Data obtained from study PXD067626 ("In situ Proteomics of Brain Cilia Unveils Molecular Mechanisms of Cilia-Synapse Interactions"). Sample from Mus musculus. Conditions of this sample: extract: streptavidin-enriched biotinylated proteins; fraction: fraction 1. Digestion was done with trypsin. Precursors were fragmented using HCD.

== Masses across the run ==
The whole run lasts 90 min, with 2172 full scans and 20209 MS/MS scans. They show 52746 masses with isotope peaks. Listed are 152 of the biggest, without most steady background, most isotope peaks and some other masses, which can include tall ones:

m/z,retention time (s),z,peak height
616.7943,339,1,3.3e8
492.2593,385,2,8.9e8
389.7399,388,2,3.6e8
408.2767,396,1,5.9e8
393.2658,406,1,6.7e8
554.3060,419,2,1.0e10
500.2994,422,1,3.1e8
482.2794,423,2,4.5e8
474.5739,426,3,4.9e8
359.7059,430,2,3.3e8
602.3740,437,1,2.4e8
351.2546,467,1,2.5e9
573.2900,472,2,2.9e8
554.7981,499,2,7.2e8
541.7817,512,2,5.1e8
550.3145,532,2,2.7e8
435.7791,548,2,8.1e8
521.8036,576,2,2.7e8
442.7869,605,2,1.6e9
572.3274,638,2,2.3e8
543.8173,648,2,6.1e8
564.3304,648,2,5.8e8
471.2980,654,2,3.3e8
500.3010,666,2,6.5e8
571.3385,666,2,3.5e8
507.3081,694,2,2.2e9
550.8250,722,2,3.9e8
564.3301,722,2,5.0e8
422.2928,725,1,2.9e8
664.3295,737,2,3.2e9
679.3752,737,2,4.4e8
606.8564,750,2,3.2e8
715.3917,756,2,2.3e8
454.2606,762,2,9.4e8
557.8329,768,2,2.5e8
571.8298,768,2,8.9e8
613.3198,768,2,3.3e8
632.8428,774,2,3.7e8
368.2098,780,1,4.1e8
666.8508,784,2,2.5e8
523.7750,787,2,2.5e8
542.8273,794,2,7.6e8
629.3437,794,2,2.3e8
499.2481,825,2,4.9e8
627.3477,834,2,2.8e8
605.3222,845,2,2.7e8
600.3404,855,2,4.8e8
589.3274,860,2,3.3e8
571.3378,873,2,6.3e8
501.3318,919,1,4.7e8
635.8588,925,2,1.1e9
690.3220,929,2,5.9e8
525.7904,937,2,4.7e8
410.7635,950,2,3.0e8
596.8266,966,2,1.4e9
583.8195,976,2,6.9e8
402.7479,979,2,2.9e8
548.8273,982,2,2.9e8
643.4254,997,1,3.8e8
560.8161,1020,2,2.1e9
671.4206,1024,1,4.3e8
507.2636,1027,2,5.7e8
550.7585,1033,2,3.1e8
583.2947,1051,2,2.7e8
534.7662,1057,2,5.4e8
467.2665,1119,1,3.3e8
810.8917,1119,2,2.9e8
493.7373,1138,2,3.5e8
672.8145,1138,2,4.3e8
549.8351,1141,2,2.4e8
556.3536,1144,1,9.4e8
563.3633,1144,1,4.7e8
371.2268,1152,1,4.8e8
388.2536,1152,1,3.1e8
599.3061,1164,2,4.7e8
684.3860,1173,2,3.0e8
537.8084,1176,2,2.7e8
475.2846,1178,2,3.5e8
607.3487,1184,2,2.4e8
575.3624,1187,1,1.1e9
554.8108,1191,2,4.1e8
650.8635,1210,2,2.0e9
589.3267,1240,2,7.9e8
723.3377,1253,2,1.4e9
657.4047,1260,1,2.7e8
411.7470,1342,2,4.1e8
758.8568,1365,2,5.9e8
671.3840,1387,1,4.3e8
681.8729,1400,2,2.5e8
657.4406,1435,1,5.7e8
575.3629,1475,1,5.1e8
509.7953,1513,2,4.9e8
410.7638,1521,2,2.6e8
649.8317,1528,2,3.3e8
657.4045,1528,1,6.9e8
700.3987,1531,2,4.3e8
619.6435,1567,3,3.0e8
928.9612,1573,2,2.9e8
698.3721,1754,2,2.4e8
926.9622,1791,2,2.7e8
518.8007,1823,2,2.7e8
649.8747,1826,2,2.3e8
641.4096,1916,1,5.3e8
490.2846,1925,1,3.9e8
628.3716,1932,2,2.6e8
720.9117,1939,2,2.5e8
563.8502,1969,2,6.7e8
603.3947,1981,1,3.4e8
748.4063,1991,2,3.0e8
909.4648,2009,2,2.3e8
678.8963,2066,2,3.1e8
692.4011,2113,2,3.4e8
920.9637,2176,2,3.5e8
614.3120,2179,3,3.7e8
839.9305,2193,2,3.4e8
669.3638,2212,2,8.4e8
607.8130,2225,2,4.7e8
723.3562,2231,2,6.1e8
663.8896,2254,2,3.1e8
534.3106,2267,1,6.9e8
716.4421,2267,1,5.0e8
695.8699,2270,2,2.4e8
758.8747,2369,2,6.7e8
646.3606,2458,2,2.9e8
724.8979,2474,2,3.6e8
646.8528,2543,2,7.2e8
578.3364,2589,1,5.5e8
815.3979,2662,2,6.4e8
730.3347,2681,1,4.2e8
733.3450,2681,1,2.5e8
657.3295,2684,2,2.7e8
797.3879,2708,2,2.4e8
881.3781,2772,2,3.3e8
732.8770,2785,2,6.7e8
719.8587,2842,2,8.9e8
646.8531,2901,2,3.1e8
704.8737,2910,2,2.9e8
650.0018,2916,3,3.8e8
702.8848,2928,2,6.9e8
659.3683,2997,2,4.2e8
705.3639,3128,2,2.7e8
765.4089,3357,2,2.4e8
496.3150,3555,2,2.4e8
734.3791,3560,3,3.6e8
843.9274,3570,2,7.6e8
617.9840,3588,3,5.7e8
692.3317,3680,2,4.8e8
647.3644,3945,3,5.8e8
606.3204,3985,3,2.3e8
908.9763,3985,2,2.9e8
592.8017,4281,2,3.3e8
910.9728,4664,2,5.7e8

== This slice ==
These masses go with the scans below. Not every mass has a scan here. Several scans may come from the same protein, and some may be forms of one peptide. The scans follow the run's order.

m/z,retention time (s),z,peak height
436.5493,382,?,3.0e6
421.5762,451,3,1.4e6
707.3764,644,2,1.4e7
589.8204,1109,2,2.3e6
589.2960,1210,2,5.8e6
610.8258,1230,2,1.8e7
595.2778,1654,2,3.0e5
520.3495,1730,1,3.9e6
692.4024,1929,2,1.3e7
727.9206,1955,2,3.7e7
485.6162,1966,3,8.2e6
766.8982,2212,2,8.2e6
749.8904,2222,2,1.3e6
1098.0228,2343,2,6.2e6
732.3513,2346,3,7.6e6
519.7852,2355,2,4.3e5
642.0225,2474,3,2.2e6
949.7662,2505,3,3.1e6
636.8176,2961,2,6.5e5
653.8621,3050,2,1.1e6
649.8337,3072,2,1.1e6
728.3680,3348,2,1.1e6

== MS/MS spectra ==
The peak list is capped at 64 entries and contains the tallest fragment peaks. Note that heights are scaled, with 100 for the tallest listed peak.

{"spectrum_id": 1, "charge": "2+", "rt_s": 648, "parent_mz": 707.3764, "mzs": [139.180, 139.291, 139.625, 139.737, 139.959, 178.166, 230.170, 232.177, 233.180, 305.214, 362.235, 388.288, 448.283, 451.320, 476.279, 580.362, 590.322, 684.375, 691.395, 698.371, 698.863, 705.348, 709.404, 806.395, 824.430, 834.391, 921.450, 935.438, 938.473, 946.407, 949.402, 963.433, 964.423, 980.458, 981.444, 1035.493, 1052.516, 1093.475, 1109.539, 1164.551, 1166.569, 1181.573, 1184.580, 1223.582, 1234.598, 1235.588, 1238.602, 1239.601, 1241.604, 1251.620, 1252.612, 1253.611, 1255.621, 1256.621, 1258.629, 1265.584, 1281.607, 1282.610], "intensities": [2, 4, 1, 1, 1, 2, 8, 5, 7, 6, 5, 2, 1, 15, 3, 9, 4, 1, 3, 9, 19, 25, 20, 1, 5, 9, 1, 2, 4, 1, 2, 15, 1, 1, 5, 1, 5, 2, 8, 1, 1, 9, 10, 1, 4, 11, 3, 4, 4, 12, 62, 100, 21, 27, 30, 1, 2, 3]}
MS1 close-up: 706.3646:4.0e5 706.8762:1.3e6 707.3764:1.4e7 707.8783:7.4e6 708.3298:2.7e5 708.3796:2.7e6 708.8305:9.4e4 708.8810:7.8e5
Call: (tmtpro)-GNNDEEK(tmtpro)
Probability correct: 0.99
Other possibilities: none
Identified fragments:
* 705.348 = b4
* 709.404 = y3
* 698.863 = prec-17^2+
* 963.433 = b6
* 451.320 = y1
* 834.391 = b5
* 698.371 = prec-18^2+
* 580.362 = y2
* 305.214 = cleaved tag
* 824.430 = y4
* 362.235 = b1
* 1052.516 = y6
* 938.473 = y5
* 590.322 = b3
* 476.279 = b2
* 691.395 = y3-18
* 935.438 = a6
* 946.407 = b6-17
* 806.395 = a5
* 921.450 = y5-17
* 1035.493 = y6-17
* 448.283 = a2

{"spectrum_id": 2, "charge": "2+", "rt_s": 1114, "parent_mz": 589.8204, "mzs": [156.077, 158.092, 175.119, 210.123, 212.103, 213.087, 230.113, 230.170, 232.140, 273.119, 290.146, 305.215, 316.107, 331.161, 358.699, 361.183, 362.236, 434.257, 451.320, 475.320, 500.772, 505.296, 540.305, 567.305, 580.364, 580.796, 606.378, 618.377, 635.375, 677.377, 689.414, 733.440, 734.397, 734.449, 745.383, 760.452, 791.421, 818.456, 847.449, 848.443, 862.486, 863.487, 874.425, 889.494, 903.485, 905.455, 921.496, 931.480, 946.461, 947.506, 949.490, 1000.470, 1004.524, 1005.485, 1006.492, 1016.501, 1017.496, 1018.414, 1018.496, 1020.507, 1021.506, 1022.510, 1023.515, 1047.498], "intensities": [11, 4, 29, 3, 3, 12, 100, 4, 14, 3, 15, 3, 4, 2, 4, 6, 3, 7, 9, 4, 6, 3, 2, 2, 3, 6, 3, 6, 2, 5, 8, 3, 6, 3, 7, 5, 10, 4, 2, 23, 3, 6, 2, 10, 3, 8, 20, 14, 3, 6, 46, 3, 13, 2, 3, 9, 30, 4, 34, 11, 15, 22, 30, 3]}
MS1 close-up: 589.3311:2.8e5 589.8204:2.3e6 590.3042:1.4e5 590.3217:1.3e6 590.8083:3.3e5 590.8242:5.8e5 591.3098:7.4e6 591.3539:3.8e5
Call: (tmtpro)-EALAAEDR
Probability correct: 0.99
Other possibilities: none
Identified fragments:
* 175.119 = y1
* 290.146 = y2
* 1004.524 = b7
* 889.494 = b6
* 689.414 = b4
* 434.257 = b1
* 745.383 = y7
* 618.377 = b3
* 760.452 = b5
* 158.092 = y1-17
* 273.119 = y2-17
* 505.296 = b2
* 305.215 = cleaved tag

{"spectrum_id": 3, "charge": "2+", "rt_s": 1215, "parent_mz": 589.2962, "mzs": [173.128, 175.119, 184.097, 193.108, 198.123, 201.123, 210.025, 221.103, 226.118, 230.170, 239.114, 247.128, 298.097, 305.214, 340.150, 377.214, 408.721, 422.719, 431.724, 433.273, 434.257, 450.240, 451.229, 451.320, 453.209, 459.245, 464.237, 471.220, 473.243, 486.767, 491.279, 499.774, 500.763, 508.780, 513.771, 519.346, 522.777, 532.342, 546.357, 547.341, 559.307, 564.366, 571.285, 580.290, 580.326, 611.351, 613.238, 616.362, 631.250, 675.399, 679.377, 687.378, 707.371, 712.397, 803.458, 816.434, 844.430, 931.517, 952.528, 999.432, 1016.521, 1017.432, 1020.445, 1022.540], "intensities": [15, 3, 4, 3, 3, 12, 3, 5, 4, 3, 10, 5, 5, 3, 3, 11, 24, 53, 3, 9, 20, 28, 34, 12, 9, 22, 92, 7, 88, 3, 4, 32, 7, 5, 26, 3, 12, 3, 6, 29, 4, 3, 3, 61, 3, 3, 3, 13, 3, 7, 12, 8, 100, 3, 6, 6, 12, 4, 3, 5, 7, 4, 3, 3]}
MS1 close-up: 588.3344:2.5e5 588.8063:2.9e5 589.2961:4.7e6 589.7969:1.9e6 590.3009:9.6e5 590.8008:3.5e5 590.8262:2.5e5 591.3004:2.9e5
Call: (tmtpro)-EIC(cam)HTVD
Probability correct: 0.98
Other possibilities: none
Identified fragments:
* 707.371 = b3
* 464.237 = b5-18^2+
* 473.243 = b5^2+
* 580.290 = prec-18^2+
* 422.719 = b4^2+
* 547.341 = b2
* 513.771 = b6-18^2+
* 434.257 = b1
* 173.128 = int. TV-28
* 201.123 = int. TV
* 522.777 = b6^2+
* 679.377 = a3
* 844.430 = b4
* 239.114 = int. HT
* 453.209 = y4-18
* 471.220 = y4
* 816.434 = a4
* 221.103 = int. HT-18
* 298.097 = int. C(cam)H
* 519.346 = a2
* 613.238 = y5-18
* 305.214 = cleaved tag
* 631.250 = y5

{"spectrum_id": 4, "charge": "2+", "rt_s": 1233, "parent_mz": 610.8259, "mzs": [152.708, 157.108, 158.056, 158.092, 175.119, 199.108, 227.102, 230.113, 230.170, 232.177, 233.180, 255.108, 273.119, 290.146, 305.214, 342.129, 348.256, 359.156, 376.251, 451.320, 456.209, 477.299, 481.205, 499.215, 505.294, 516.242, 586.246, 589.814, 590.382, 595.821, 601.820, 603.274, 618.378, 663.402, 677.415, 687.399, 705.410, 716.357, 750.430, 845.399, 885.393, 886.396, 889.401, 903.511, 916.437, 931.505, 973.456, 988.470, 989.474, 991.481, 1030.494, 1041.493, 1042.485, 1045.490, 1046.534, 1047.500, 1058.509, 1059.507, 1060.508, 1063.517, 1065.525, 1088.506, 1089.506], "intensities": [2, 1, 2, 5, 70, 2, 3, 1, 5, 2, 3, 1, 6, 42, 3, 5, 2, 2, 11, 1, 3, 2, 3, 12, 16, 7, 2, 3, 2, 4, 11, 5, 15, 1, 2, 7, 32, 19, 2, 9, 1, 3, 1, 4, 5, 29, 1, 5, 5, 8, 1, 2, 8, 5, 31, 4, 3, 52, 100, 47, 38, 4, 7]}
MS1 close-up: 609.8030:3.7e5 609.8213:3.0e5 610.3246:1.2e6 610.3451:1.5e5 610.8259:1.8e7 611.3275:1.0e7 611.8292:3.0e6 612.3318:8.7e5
Call: (tmtpro)-AELSPEDR
Probability correct: 0.99
Other possibilities: none
Identified fragments:
* 175.119 = y1
* 290.146 = y2
* 705.410 = b4
* 1046.534 = b7
* 931.505 = b6
* 716.357 = y6
* 505.294 = b2
* 618.378 = b3
* 499.215 = y4-17
* 601.820 = prec-18^2+
* 376.251 = b1
* 845.399 = y7
* 516.242 = y4
* 687.399 = b4-18
* 273.119 = y2-17
* 158.092 = y1-17
* 603.274 = y5
* 342.129 = int. PED
* 903.511 = a6
* 305.214 = cleaved tag
* 227.102 = int. PE
* 348.256 = a1
* 677.415 = a4
* 199.108 = int. PE-28
* 590.382 = a3
* 586.246 = y5-17
* 477.299 = a2
* 157.108 = y1-18

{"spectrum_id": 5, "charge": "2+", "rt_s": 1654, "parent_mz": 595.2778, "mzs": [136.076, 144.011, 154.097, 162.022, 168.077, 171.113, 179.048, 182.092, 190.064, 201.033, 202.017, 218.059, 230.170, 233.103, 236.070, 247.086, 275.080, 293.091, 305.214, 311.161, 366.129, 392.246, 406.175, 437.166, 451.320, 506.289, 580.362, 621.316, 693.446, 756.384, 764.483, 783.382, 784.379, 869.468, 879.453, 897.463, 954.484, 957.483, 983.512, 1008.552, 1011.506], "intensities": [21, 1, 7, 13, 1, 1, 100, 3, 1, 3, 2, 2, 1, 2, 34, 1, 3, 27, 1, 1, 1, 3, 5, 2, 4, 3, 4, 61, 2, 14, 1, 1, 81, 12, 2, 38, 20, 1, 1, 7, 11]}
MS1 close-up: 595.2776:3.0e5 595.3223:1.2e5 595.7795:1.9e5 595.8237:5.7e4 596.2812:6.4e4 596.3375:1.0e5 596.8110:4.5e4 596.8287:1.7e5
Call: (tmtpro)-SNDYIGGC(cam)
Probability correct: 0.99
Other possibilities: none
Identified fragments:
* 179.048 = y1
* 784.379 = b4
* 621.316 = b3
* 897.463 = b5
* 236.070 = y2
* 293.091 = y3
* 136.076 = Imm-Y
* 954.484 = b6
* 756.384 = a4
* 869.468 = a5
* 1011.506 = b7
* 406.175 = y4
* 275.080 = y3-18
* 506.289 = b2
* 392.246 = b1
* 218.059 = y2-18
* 879.453 = b5-18
* 305.214 = cleaved tag
* 171.113 = int. IG
* 983.512 = a7

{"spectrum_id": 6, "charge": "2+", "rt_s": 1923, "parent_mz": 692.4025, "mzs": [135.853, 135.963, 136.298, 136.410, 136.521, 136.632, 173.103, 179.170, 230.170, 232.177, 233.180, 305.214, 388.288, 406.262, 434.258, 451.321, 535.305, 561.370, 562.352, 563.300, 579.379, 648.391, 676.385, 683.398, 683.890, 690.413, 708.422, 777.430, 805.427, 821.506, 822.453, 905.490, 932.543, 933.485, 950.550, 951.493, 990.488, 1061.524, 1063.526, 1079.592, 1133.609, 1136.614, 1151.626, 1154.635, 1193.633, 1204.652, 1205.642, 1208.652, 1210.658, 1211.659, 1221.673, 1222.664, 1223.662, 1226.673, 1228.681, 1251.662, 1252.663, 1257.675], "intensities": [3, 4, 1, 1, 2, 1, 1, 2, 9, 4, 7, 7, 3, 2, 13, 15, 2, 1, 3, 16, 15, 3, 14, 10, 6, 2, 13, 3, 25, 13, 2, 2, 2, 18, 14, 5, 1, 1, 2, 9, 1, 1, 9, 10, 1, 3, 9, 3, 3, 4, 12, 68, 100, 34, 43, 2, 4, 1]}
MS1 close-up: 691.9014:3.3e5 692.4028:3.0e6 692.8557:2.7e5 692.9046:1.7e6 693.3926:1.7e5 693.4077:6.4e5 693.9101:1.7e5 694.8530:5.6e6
Call: (tmtpro)-EELAGEK(tmtpro)
Probability correct: 0.80
Other possibilities: none
Identified fragments:
* 933.485 = b6
* 563.300 = b2
* 451.321 = y1
* 950.550 = y6
* 676.385 = b3
* 434.258 = b1
* 708.422 = y4
* 821.506 = y5
* 683.398 = prec-18^2+
* 305.214 = cleaved tag
* 683.890 = prec-17^2+
* 562.352 = y2-18
* 648.391 = a3
* 535.305 = a2
* 905.490 = a6
* 932.543 = y6-18
* 406.262 = a1
* 690.413 = y4-18

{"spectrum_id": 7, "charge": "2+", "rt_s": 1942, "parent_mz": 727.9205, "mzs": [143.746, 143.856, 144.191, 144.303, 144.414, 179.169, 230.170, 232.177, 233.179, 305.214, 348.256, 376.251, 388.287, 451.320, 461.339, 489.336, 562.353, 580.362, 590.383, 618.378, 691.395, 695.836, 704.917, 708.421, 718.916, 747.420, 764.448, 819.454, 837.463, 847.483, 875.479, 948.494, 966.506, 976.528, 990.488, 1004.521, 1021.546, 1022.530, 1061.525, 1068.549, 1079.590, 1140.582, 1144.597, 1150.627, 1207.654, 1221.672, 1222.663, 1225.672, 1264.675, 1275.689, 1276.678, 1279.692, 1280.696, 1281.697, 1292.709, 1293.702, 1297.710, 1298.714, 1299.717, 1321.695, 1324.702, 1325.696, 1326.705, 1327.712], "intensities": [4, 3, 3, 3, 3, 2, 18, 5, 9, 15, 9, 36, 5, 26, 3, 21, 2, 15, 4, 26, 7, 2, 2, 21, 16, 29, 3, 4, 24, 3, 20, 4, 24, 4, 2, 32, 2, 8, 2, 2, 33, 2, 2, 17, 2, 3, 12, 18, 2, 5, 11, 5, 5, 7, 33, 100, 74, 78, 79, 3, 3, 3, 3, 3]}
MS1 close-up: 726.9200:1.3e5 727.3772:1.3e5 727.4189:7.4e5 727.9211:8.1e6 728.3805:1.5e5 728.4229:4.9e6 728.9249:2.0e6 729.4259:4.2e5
Call: (tmtpro)-ALEEQEK(tmtpro)
Probability correct: 0.99
Other possibilities: none
Identified fragments:
* 376.251 = b1
* 1079.590 = y6
* 1004.521 = b6
* 747.420 = b4
* 618.378 = b3
* 451.320 = y1
* 837.463 = y4
* 966.506 = y5
* 708.421 = y3
* 489.336 = b2
* 875.479 = b5
* 718.916 = prec-18^2+
* 580.362 = y2
* 305.214 = cleaved tag
* 348.256 = a1
* 691.395 = y3-17
* 819.454 = y4-18
* 976.528 = a6
* 948.494 = y5-18
* 590.383 = a3
* 847.483 = a5
* 461.339 = a2
* 562.353 = y2-18

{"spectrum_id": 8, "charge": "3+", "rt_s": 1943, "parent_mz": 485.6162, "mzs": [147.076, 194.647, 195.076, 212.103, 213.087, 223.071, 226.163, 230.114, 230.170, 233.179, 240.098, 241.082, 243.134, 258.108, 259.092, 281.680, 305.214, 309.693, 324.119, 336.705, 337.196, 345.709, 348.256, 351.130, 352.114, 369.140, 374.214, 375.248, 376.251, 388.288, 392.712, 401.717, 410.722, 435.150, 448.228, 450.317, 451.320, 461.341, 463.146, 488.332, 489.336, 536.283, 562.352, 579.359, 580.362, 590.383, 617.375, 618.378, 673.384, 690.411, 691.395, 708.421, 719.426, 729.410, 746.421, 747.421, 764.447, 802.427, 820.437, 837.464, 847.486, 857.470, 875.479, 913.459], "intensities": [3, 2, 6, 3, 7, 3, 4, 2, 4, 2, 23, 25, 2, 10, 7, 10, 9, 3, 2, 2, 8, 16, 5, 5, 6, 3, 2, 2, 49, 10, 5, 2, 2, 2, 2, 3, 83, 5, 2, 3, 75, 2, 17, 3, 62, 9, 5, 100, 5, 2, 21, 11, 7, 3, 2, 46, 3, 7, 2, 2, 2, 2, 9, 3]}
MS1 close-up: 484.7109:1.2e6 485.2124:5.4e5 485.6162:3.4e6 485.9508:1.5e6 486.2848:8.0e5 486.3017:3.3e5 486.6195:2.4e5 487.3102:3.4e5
The same neutral mass as scan 7, in a different charge state and at about the same time. Shared peaks include scan 7's b2, b3, b4, b5, y1, y2, y3 and y4.
Call: (tmtpro)-ALEEQEK(tmtpro)
Probability correct: 0.99
Other possibilities: none
Identified fragments:
* 618.378 = b3
* 451.320 = y1
* 489.336 = b2
* 580.362 = y2
* 376.251 = b1
* 747.421 = b4
* 241.082 = int. EE-18
* 240.098 = int. EQ-18
* 691.395 = y3-17
* 562.352 = y2-18
* 345.709 = y3-18^2+
* 708.421 = y3
* 281.680 = y2-18^2+
* 258.108 = int. EQ
* 305.214 = cleaved tag
* 875.479 = b5
* 590.383 = a3
* 259.092 = int. EE
* 719.426 = a4
* 461.341 = a2
* 348.256 = a1
* 226.163 = y1^2+
* 729.410 = b4-18
* 243.134 = int. LE
* 690.411 = y3-18
* 837.464 = y4
* 820.437 = y4-17
* 230.114 = int. EQ-28
* 857.470 = b5-18
* 410.722 = y4-17^2+
* 847.486 = a5

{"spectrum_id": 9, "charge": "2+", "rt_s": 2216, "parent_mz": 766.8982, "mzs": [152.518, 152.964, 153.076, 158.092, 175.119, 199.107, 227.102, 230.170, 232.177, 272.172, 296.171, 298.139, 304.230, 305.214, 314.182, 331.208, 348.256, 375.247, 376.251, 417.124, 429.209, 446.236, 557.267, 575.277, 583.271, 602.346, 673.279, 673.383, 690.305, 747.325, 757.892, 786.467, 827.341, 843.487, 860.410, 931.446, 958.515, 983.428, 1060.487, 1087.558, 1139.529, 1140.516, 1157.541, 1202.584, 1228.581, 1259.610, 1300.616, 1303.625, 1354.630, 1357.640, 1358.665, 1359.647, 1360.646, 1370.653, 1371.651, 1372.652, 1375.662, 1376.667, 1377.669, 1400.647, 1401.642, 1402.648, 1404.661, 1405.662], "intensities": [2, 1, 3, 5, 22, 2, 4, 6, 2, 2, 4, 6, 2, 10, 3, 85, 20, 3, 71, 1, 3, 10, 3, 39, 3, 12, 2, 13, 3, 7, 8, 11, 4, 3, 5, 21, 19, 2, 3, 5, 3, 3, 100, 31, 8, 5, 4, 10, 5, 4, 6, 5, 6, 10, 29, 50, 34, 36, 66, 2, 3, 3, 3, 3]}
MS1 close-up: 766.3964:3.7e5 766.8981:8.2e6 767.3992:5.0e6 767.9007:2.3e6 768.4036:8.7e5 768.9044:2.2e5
Call: (tmtpro)-APEALGDEDGVR
Probability correct: 0.99
Other possibilities: none
Identified fragments:
* 1157.541 = y11
* 331.208 = y3
* 376.251 = b1
* 575.277 = y5
* 1202.584 = b9
* 175.119 = y1
* 931.446 = y9
* 348.256 = a1
* 958.515 = b7
* 673.383 = b4
* 602.346 = b3
* 786.467 = b5
* 305.214 = cleaved tag
* 446.236 = y4
* 757.892 = prec-18^2+
* 747.325 = y7
* 1358.665 = b11
* 298.139 = int. PEA
* 860.410 = y8
* 158.092 = y1-17
* 1087.558 = b8
* 1259.610 = b10
* 227.102 = int. PE
* 314.182 = y3-17
* 1140.516 = y11-17
* 583.271 = int. PEALGD
* 843.487 = b6
* 1060.487 = y10
* 1139.529 = y11-18
* 690.305 = y6
* 557.267 = y5-18
* 429.209 = y4-17
* 199.107 = int. PE-28
* 673.279 = y6-17
* 417.124 = int. GDED

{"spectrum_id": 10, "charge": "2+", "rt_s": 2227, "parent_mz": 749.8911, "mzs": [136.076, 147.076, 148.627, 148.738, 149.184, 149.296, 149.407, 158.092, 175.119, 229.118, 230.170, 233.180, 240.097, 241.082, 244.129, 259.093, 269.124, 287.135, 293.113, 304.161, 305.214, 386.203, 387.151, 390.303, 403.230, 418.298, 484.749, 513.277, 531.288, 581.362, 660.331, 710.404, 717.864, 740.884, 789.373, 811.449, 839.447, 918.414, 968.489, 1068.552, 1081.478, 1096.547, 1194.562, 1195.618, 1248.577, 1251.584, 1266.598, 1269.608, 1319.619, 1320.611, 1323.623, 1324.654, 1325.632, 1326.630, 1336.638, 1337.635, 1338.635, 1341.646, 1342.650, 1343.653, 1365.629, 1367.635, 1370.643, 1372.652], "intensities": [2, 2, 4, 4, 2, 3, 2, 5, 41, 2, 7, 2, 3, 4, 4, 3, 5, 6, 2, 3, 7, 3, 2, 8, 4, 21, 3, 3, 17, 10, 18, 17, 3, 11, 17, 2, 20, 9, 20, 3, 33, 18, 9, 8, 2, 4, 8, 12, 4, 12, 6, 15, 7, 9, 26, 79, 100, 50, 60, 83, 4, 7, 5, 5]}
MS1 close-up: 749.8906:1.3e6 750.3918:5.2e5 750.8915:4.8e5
Call: (tmtpro)-LYEEEQVER
Probability correct: 0.99
Other possibilities: none
Identified fragments:
* 175.119 = y1
* 1081.478 = y8
* 418.298 = b1
* 839.447 = b4
* 968.489 = b5
* 1096.547 = b6
* 660.331 = y5
* 710.404 = b3
* 531.288 = y4
* 789.373 = y6
* 1324.654 = b8
* 740.884 = prec-18^2+
* 581.362 = b2
* 918.414 = y7
* 1195.618 = b7
* 390.303 = a1
* 305.214 = cleaved tag
* 287.135 = y2-17
* 158.092 = y1-17
* 403.230 = y3
* 304.161 = y2
* 513.277 = y4-18
* 386.203 = y3-17
* 1068.552 = a6
* 136.076 = Imm-Y
* 811.449 = a4
* 387.151 = int. EEQ

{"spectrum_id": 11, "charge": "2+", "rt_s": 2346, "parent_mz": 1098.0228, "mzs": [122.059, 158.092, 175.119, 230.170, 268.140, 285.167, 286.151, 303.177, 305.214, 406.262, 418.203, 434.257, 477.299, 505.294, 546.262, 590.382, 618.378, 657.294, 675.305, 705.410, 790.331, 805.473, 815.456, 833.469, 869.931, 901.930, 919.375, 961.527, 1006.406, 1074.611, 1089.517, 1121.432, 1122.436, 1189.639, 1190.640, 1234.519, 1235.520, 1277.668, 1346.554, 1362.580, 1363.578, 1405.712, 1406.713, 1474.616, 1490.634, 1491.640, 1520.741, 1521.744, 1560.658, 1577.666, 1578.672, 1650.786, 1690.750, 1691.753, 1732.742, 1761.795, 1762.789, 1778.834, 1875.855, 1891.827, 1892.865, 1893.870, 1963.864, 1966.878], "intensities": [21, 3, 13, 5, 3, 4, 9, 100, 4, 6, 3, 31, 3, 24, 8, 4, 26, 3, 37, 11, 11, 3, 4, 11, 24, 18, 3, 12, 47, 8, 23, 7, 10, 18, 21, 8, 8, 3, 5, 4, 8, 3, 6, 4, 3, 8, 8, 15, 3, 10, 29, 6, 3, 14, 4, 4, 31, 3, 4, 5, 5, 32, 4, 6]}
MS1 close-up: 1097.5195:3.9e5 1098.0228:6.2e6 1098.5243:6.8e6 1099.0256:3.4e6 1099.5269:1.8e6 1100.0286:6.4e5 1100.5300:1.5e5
Call: (tmtpro)-EALSQQLDSEDEQDQR
Probability correct: 0.99
Other possibilities: none
Identified fragments:
* 303.177 = y2
* 1006.406 = y8
* 675.305 = y5
* 434.257 = b1
* 618.378 = b3
* 505.294 = b2
* 1089.517 = prec-17^2+
* 1190.640 = b8 13C
* 1189.639 = b8
* 175.119 = y1
* 961.527 = b6
* 705.410 = b4
* 833.469 = b5
* 790.331 = y6
* 1122.436 = y9 13C
* 1577.666 = y13
* 286.151 = y2-17
* 1235.520 = y10 13C
* 1234.519 = y10
* 1074.611 = b7
* 1520.741 = b11
* 546.262 = y4
* 1121.432 = y9
* 406.262 = a1
* 1892.865 = b14
* 285.167 = y2-18
* 590.382 = a3
* 815.456 = b5-18
* 1875.855 = b14-17
* 1761.795 = y15
* 1362.580 = y11
* 305.214 = cleaved tag
* 657.294 = y5-18
* 477.299 = a2
* 158.092 = y1-17
* 418.203 = y3
* 1690.750 = y14
* 1490.634 = y12
* 1405.712 = b10
* 805.473 = a5
* 919.375 = y7

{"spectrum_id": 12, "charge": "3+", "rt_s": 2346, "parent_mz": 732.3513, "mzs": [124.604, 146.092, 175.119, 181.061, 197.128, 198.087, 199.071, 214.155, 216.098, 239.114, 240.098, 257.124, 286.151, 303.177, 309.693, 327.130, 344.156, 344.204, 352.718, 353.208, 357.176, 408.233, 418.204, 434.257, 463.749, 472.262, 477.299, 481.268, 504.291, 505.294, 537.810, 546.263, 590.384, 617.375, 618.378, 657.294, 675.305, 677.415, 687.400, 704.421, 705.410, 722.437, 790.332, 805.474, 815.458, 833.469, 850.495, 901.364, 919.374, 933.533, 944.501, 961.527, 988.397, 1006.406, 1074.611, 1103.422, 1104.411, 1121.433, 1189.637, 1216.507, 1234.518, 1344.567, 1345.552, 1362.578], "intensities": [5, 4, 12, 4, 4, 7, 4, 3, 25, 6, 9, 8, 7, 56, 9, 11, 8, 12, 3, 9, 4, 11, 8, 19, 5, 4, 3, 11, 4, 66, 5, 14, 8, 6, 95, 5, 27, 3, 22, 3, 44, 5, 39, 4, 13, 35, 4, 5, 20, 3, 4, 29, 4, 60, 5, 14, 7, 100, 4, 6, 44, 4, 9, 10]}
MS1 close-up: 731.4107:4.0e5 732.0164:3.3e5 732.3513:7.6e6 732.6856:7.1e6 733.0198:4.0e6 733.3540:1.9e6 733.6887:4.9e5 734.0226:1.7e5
The same neutral mass as scan 11, at another charge and at about the same time. The peaks in common include scan 11's y4, y5, y6, y7, y8, y9, y10 and y11.
Call: (tmtpro)-EALSQQLDSEDEQDQR
Probability correct: 0.99
Other possibilities: none
Identified fragments:
* 1121.433 = y9
* 618.378 = b3
* 505.294 = b2
* 1006.406 = y8
* 303.177 = y2
* 1234.518 = y10
* 705.410 = b4
* 790.332 = y6
* 833.469 = b5
* 961.527 = b6
* 675.305 = y5
* 216.098 = int. SQ
* 687.400 = b4-18
* 919.374 = y7
* 434.257 = b1
* 1103.422 = y9-18
* 546.263 = y4
* 815.458 = b5-18
* 175.119 = y1
* 1362.578 = y11
* 1345.552 = y11-17
* 590.384 = a3
* 257.124 = int. QQ
* 344.156 = int. SQQ
* 418.204 = y3
* 1104.411 = y9-17
* 286.151 = y2-17
* 198.087 = int. SQ-18
* 1216.507 = y10-18
* 901.364 = y7-18
* 1074.611 = b7
* 657.294 = y5-18
* 1189.637 = b8
* 988.397 = y8-18
* 805.474 = a5
* 1344.567 = y11-18
* 944.501 = b6-17
* 357.176 = int. QLD
* 677.415 = a4
* 477.299 = a2
* 933.533 = a6

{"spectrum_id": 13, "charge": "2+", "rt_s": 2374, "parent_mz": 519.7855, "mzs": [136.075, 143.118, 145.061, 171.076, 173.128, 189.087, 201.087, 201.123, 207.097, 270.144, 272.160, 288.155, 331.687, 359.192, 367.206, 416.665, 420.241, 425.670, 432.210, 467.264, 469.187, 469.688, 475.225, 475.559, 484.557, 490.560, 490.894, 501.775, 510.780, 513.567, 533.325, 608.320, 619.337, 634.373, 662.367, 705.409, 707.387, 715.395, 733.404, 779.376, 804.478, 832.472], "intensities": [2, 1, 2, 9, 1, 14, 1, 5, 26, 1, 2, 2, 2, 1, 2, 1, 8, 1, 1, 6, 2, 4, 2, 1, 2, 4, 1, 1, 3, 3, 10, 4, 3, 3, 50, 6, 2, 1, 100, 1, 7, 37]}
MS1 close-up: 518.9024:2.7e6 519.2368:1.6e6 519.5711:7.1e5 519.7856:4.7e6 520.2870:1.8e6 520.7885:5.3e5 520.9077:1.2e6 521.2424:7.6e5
Call: (tmtpro)-DLEAVTS
Probability correct: 0.98
Other possibilities: none
Identified fragments:
* 733.404 = b4
* 662.367 = b3
* 832.472 = b5
* 207.097 = y2
* 189.087 = y2-18
* 533.325 = b2
* 420.241 = b1
* 804.478 = a5
* 705.409 = a4
* 201.123 = int. VT
* 510.780 = prec-18^2+
* 634.373 = a3
* 288.155 = y3-18
* 272.160 = int. AVT
* 173.128 = int. VT-28
* 715.395 = b4-18
* 201.087 = int. EA
* 359.192 = y4-18

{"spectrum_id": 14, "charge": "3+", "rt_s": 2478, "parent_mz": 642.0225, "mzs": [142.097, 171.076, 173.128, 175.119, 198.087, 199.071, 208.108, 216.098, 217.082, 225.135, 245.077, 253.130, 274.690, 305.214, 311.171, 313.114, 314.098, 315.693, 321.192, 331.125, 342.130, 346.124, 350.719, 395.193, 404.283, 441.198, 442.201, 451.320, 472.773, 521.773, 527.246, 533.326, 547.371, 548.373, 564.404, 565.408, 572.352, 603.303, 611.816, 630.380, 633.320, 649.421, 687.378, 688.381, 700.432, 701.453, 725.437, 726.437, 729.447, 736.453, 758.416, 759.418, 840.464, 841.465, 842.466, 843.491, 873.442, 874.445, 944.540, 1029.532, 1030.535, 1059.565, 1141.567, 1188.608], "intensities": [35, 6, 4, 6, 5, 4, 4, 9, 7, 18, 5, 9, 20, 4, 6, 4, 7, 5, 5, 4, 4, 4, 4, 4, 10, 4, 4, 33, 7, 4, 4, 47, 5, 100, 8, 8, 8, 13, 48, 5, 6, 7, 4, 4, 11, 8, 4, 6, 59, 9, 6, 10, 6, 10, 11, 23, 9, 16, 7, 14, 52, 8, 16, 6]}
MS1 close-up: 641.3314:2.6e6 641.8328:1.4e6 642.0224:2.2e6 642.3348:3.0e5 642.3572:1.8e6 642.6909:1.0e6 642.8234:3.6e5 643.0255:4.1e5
Call: (tmtpro)-VEPVNTDESTPK(tmtpro)
Probability correct: 0.99
Other possibilities: none
Identified fragments:
* 548.373 = y2
* 729.447 = b4
* 533.326 = b2
* 451.320 = y1
* 843.491 = b5
* 274.690 = y2^2+
* 404.283 = b1
* 736.453 = y4
* 216.098 = int. NT
* 1059.565 = b7
* 701.453 = a4
* 649.421 = y3
* 217.082 = int. TD
* 944.540 = b6
* 1188.608 = b8
* 311.171 = int. PVN
* 630.380 = b3
* 245.077 = int. DE
* 198.087 = int. NT-18
* 199.071 = int. TD-18
* 527.246 = int. PVNTD
* 305.214 = cleaved tag
* 331.125 = int. NTD
* 346.124 = int. TDE
* 313.114 = int. NTD-18

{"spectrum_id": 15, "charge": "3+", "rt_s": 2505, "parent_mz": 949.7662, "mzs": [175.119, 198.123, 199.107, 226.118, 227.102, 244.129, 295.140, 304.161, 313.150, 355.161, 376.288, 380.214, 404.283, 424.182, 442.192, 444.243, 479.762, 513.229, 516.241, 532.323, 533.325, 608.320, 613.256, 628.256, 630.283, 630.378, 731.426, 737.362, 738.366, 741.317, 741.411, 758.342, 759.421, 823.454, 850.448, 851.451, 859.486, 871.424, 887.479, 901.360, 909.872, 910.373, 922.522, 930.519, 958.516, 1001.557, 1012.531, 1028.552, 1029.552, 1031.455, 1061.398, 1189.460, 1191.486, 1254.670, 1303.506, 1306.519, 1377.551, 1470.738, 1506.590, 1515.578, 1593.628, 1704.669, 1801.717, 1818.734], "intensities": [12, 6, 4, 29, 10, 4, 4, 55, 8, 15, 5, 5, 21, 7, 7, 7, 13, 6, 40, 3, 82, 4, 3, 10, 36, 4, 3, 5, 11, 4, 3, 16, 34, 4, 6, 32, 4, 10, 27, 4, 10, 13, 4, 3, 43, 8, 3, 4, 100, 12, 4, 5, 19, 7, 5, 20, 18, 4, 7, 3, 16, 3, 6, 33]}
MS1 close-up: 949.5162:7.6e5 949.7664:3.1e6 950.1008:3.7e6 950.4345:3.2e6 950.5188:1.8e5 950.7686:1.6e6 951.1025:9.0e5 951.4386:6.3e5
Call: (tmtpro)-VEPEQAAPQSEADC(cam)C(cam)LQNPDER
Probability correct: 0.99
Other possibilities: none
Identified fragments:
* 1029.552 = b7
* 533.325 = b2
* 304.161 = y2
* 958.516 = b6
* 516.241 = y4
* 630.283 = y5
* 759.421 = b4
* 1818.734 = y15
* 226.118 = int. PQ
* 887.479 = b5
* 404.283 = b1
* 1306.519 = y10
* 1191.486 = y9
* 1377.551 = y11
* 1593.628 = y13
* 758.342 = y6
* 355.161 = int. PEQ
* 910.373 = y15^2+ 13C
* 1031.455 = y8
* 175.119 = y1
* 909.872 = y15^2+
* 227.102 = int. EP
* 628.256 = int. PQSEAD
* 871.424 = y7
* 313.150 = int. PQS
* 1001.557 = a7
* 1254.670 = b9
* 442.192 = int. PQSE
* 1506.590 = y12
* 513.229 = int. PQSEA
* 1801.717 = y15-17
* 198.123 = int. PQ-28
* 376.288 = a1
* 199.107 = int. EP-28
* 741.317 = y6-17
* 859.486 = a5
* 295.140 = int. PQS-18
* 1470.738 = b11
* 901.360 = y15-17^2+
* 630.378 = b3
* 1012.531 = b7-17
* 731.426 = a4
* 1704.669 = y14-17
* 930.519 = a6
* 613.256 = y5-17
* 741.411 = b4-18

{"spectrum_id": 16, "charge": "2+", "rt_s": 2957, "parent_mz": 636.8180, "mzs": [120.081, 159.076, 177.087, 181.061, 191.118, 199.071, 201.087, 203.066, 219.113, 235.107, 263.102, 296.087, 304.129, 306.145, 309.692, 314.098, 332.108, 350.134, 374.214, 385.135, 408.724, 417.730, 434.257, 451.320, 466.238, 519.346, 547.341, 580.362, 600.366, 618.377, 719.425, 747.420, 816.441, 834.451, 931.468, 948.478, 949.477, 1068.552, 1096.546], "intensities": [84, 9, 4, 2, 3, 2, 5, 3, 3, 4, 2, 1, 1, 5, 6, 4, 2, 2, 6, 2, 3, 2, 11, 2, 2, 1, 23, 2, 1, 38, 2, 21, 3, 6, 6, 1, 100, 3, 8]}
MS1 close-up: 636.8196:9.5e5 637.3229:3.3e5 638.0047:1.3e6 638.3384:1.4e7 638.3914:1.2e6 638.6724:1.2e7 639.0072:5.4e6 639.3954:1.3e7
Call: (tmtpro)-ELAESDFAS
Probability correct: 0.99
Other possibilities: none
Identified fragments:
* 949.477 = b6
* 120.081 = Imm-F
* 618.377 = b3
* 547.341 = b2
* 747.420 = b4
* 434.257 = b1
* 159.076 = y2-18
* 1096.546 = b7
* 931.468 = b6-18
* 834.451 = b5
* 201.087 = int. AE
* 306.145 = y3-18
* 177.087 = y2
* 314.098 = int. ESD-18
* 235.107 = int. DF-28
* 203.066 = int. SD
* 1068.552 = a7
* 816.441 = b5-18
* 219.113 = int. FA
* 191.118 = int. FA-28
* 263.102 = int. DF
* 332.108 = int. ESD
* 719.425 = a4
* 350.134 = int. SDF
* 600.366 = b3-18
* 519.346 = a2

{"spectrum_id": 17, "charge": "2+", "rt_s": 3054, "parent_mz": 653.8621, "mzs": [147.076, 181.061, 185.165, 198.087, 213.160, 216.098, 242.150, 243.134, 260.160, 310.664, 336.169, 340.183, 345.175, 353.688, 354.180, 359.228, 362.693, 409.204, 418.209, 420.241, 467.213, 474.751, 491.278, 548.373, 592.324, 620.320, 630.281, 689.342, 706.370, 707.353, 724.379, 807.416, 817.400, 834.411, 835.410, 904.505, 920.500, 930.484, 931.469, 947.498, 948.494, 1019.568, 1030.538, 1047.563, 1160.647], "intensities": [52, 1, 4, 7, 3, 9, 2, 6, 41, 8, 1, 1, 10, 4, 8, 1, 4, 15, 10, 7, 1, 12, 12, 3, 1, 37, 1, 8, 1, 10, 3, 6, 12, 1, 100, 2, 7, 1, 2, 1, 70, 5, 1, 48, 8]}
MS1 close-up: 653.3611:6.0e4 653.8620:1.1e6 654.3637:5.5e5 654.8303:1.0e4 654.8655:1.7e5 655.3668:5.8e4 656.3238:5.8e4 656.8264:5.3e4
Call: (tmtpro)-DAESQLVLQ
Probability correct: 0.99
Other possibilities: none
Identified fragments:
* 835.410 = b5
* 948.494 = b6
* 147.076 = y1
* 1047.563 = b7
* 260.160 = y2
* 620.320 = b3
* 817.400 = b5-18
* 491.278 = b2
* 707.353 = b4
* 216.098 = int. SQ
* 1160.647 = b8
* 689.342 = b4-18
* 920.500 = a6
* 420.241 = b1
* 198.087 = int. SQ-18
* 807.416 = a5
* 243.134 = y2-17
* 1019.568 = a7
* 185.165 = int. LV-28
* 213.160 = int. LV
* 242.150 = y2-18
* 931.469 = b6-17
* 1030.538 = b7-17
* 930.484 = b6-18
* 359.228 = y3
* 592.324 = a3

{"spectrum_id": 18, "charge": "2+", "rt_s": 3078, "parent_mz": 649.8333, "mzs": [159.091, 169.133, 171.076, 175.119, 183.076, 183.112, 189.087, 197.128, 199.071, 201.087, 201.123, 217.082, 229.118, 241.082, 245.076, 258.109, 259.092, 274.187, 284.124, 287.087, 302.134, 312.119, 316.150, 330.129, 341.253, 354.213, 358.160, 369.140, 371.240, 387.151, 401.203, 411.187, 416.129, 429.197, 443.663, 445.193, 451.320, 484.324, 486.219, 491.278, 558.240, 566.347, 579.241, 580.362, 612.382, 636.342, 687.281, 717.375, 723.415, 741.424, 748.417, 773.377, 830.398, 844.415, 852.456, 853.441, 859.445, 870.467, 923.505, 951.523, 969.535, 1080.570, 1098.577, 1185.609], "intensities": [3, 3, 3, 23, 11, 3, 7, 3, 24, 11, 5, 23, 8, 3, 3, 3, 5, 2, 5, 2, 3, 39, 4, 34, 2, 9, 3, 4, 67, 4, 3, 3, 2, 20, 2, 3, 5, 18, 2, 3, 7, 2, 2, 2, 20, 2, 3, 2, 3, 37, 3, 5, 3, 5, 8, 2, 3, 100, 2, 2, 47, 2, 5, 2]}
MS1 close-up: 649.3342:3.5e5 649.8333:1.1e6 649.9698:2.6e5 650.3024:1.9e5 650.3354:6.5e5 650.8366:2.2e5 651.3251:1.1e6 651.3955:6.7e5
Call: (ac)-ASEVEEQIPVR
Probability correct: 0.99
Other possibilities: none
Identified fragments:
* 870.467 = y7
* 371.240 = y3
* 969.535 = y8
* 312.119 = b3-18
* 741.424 = y6
* 330.129 = b3
* 199.071 = int. SE-18
* 217.082 = int. SE
* 175.119 = y1
* 612.382 = y5
* 429.197 = b4
* 484.324 = y4
* 201.087 = b2
* 183.076 = b2-18
* 354.213 = y3-17
* 229.118 = int. EV
* 852.456 = y7-18
* 558.240 = b5
* 189.087 = int. SE-28
* 1098.577 = y9
* 201.123 = int. EV-28
* 259.092 = int. EE
* 369.140 = int. EEQ-18
* 316.150 = int. SEV
* 387.151 = int. EEQ
* 241.082 = int. EE-18
* 302.134 = a3
* 197.128 = int. PV
* 358.160 = int. EVE
* 169.133 = int. PV-28
* 723.415 = y6-18
* 687.281 = b6
* 401.203 = a4
* 258.109 = int. EQ
* 411.187 = b4-18
* 445.193 = int. SEVE
* 853.441 = y7-17
* 486.219 = int. VEEQ
* 1185.609 = y10
* 951.523 = y8-18
* 274.187 = y2
* 1080.570 = y9-18

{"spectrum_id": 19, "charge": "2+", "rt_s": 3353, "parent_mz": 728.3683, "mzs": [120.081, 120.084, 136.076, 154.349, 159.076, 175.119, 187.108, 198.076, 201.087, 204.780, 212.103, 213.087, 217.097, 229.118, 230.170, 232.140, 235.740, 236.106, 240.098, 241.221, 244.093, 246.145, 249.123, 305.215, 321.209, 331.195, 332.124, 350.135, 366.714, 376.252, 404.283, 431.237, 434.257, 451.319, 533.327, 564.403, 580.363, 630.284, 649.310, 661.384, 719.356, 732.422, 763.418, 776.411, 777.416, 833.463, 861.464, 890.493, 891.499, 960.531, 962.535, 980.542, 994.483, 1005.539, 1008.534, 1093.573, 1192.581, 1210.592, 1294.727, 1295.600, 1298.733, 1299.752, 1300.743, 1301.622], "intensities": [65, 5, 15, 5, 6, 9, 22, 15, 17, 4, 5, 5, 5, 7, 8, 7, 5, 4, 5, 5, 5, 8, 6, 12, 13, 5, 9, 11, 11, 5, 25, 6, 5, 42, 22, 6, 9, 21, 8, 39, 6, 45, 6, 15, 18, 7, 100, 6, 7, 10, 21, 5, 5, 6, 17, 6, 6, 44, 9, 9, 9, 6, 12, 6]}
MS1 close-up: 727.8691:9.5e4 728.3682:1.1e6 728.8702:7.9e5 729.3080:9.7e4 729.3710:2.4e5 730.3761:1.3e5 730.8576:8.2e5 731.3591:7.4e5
Call: (tmtpro)-VEQAEFSDLN
Probability correct: 0.99
Other possibilities: none
Identified fragments:
* 861.464 = b5
* 120.081 = Imm-F
* 732.422 = b4
* 1210.592 = b8
* 661.384 = b3
* 404.283 = b1
* 533.327 = b2
* 1008.534 = b6
* 201.087 = int. AE
* 305.215 = cleaved tag
* 350.135 = int. FSD
* 332.124 = int. FSD-18
* 246.145 = y2
* 229.118 = y2-17
* 1192.581 = b8-18
* 719.356 = prec-18^2+
* 980.542 = a6

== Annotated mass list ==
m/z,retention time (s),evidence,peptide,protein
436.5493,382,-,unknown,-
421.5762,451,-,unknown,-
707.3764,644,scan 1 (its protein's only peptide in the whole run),(tmtpro)-GNNDEEK(tmtpro),Itpr1 (rests on one peptide)
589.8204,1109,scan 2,(tmtpro)-EALAAEDR,Trip11
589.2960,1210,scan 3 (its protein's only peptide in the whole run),(tmtpro)-EIC(cam)HTVD,Abhd5 (rests on one peptide)
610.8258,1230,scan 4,(tmtpro)-AELSPEDR,Ccdc167
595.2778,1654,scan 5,(tmtpro)-SNDYIGGC(cam),Rph3a
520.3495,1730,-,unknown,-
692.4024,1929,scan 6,(tmtpro)-EELAGEK(tmtpro) (uncertain),"Trip11, if the peptide is right"
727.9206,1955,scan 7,(tmtpro)-ALEEQEK(tmtpro),Arl13b (or a close relative)
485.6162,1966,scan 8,(tmtpro)-ALEEQEK(tmtpro),Arl13b (or a close relative)
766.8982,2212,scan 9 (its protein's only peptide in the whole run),(tmtpro)-APEALGDEDGVR,Josd2 (rests on one peptide)
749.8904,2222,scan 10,(tmtpro)-LYEEEQVER,Rph3a
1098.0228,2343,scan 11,(tmtpro)-EALSQQLDSEDEQDQR,Arl13b
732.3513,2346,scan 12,(tmtpro)-EALSQQLDSEDEQDQR,Arl13b
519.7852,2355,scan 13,(tmtpro)-DLEAVTS,Ccdc167
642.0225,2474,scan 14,(tmtpro)-VEPVNTDESTPK(tmtpro),Arl13b
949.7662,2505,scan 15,(tmtpro)-VEPEQAAPQSEADC(cam)C(cam)LQNPDER,Arl13b
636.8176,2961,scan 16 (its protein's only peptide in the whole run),(tmtpro)-ELAESDFAS,Cops7a (rests on one peptide)
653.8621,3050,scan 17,(tmtpro)-DAESQLVLQ,Nt5dc3
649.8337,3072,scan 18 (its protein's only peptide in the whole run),(ac)-ASEVEEQIPVR,Ldah (rests on one peptide)
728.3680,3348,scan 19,(tmtpro)-VEQAEFSDLN,Syn1

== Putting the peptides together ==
- Scans 4 and 13: 2 peptides of Coiled-coil domain-containing protein 167 (Ccdc167, Q9D162). These scans cover residues 28-34 and 39-46 of its 97 residues.
- Scans 5 and 10: 2 peptides of Rabphilin-3A (Rph3a, P47708). These scans cover residues 523-531 and 634-641 of its 681 residues.
- Scans 7, 8, 11, 12, 14 and 15: 4 peptides of ADP-ribosylation factor-like protein 13B (Arl13b, Q640N2). These scans cover residues 210-216, 292-313, 320-335 and 358-369 of its 427 residues. 1 of the peptides could also come from a close relative.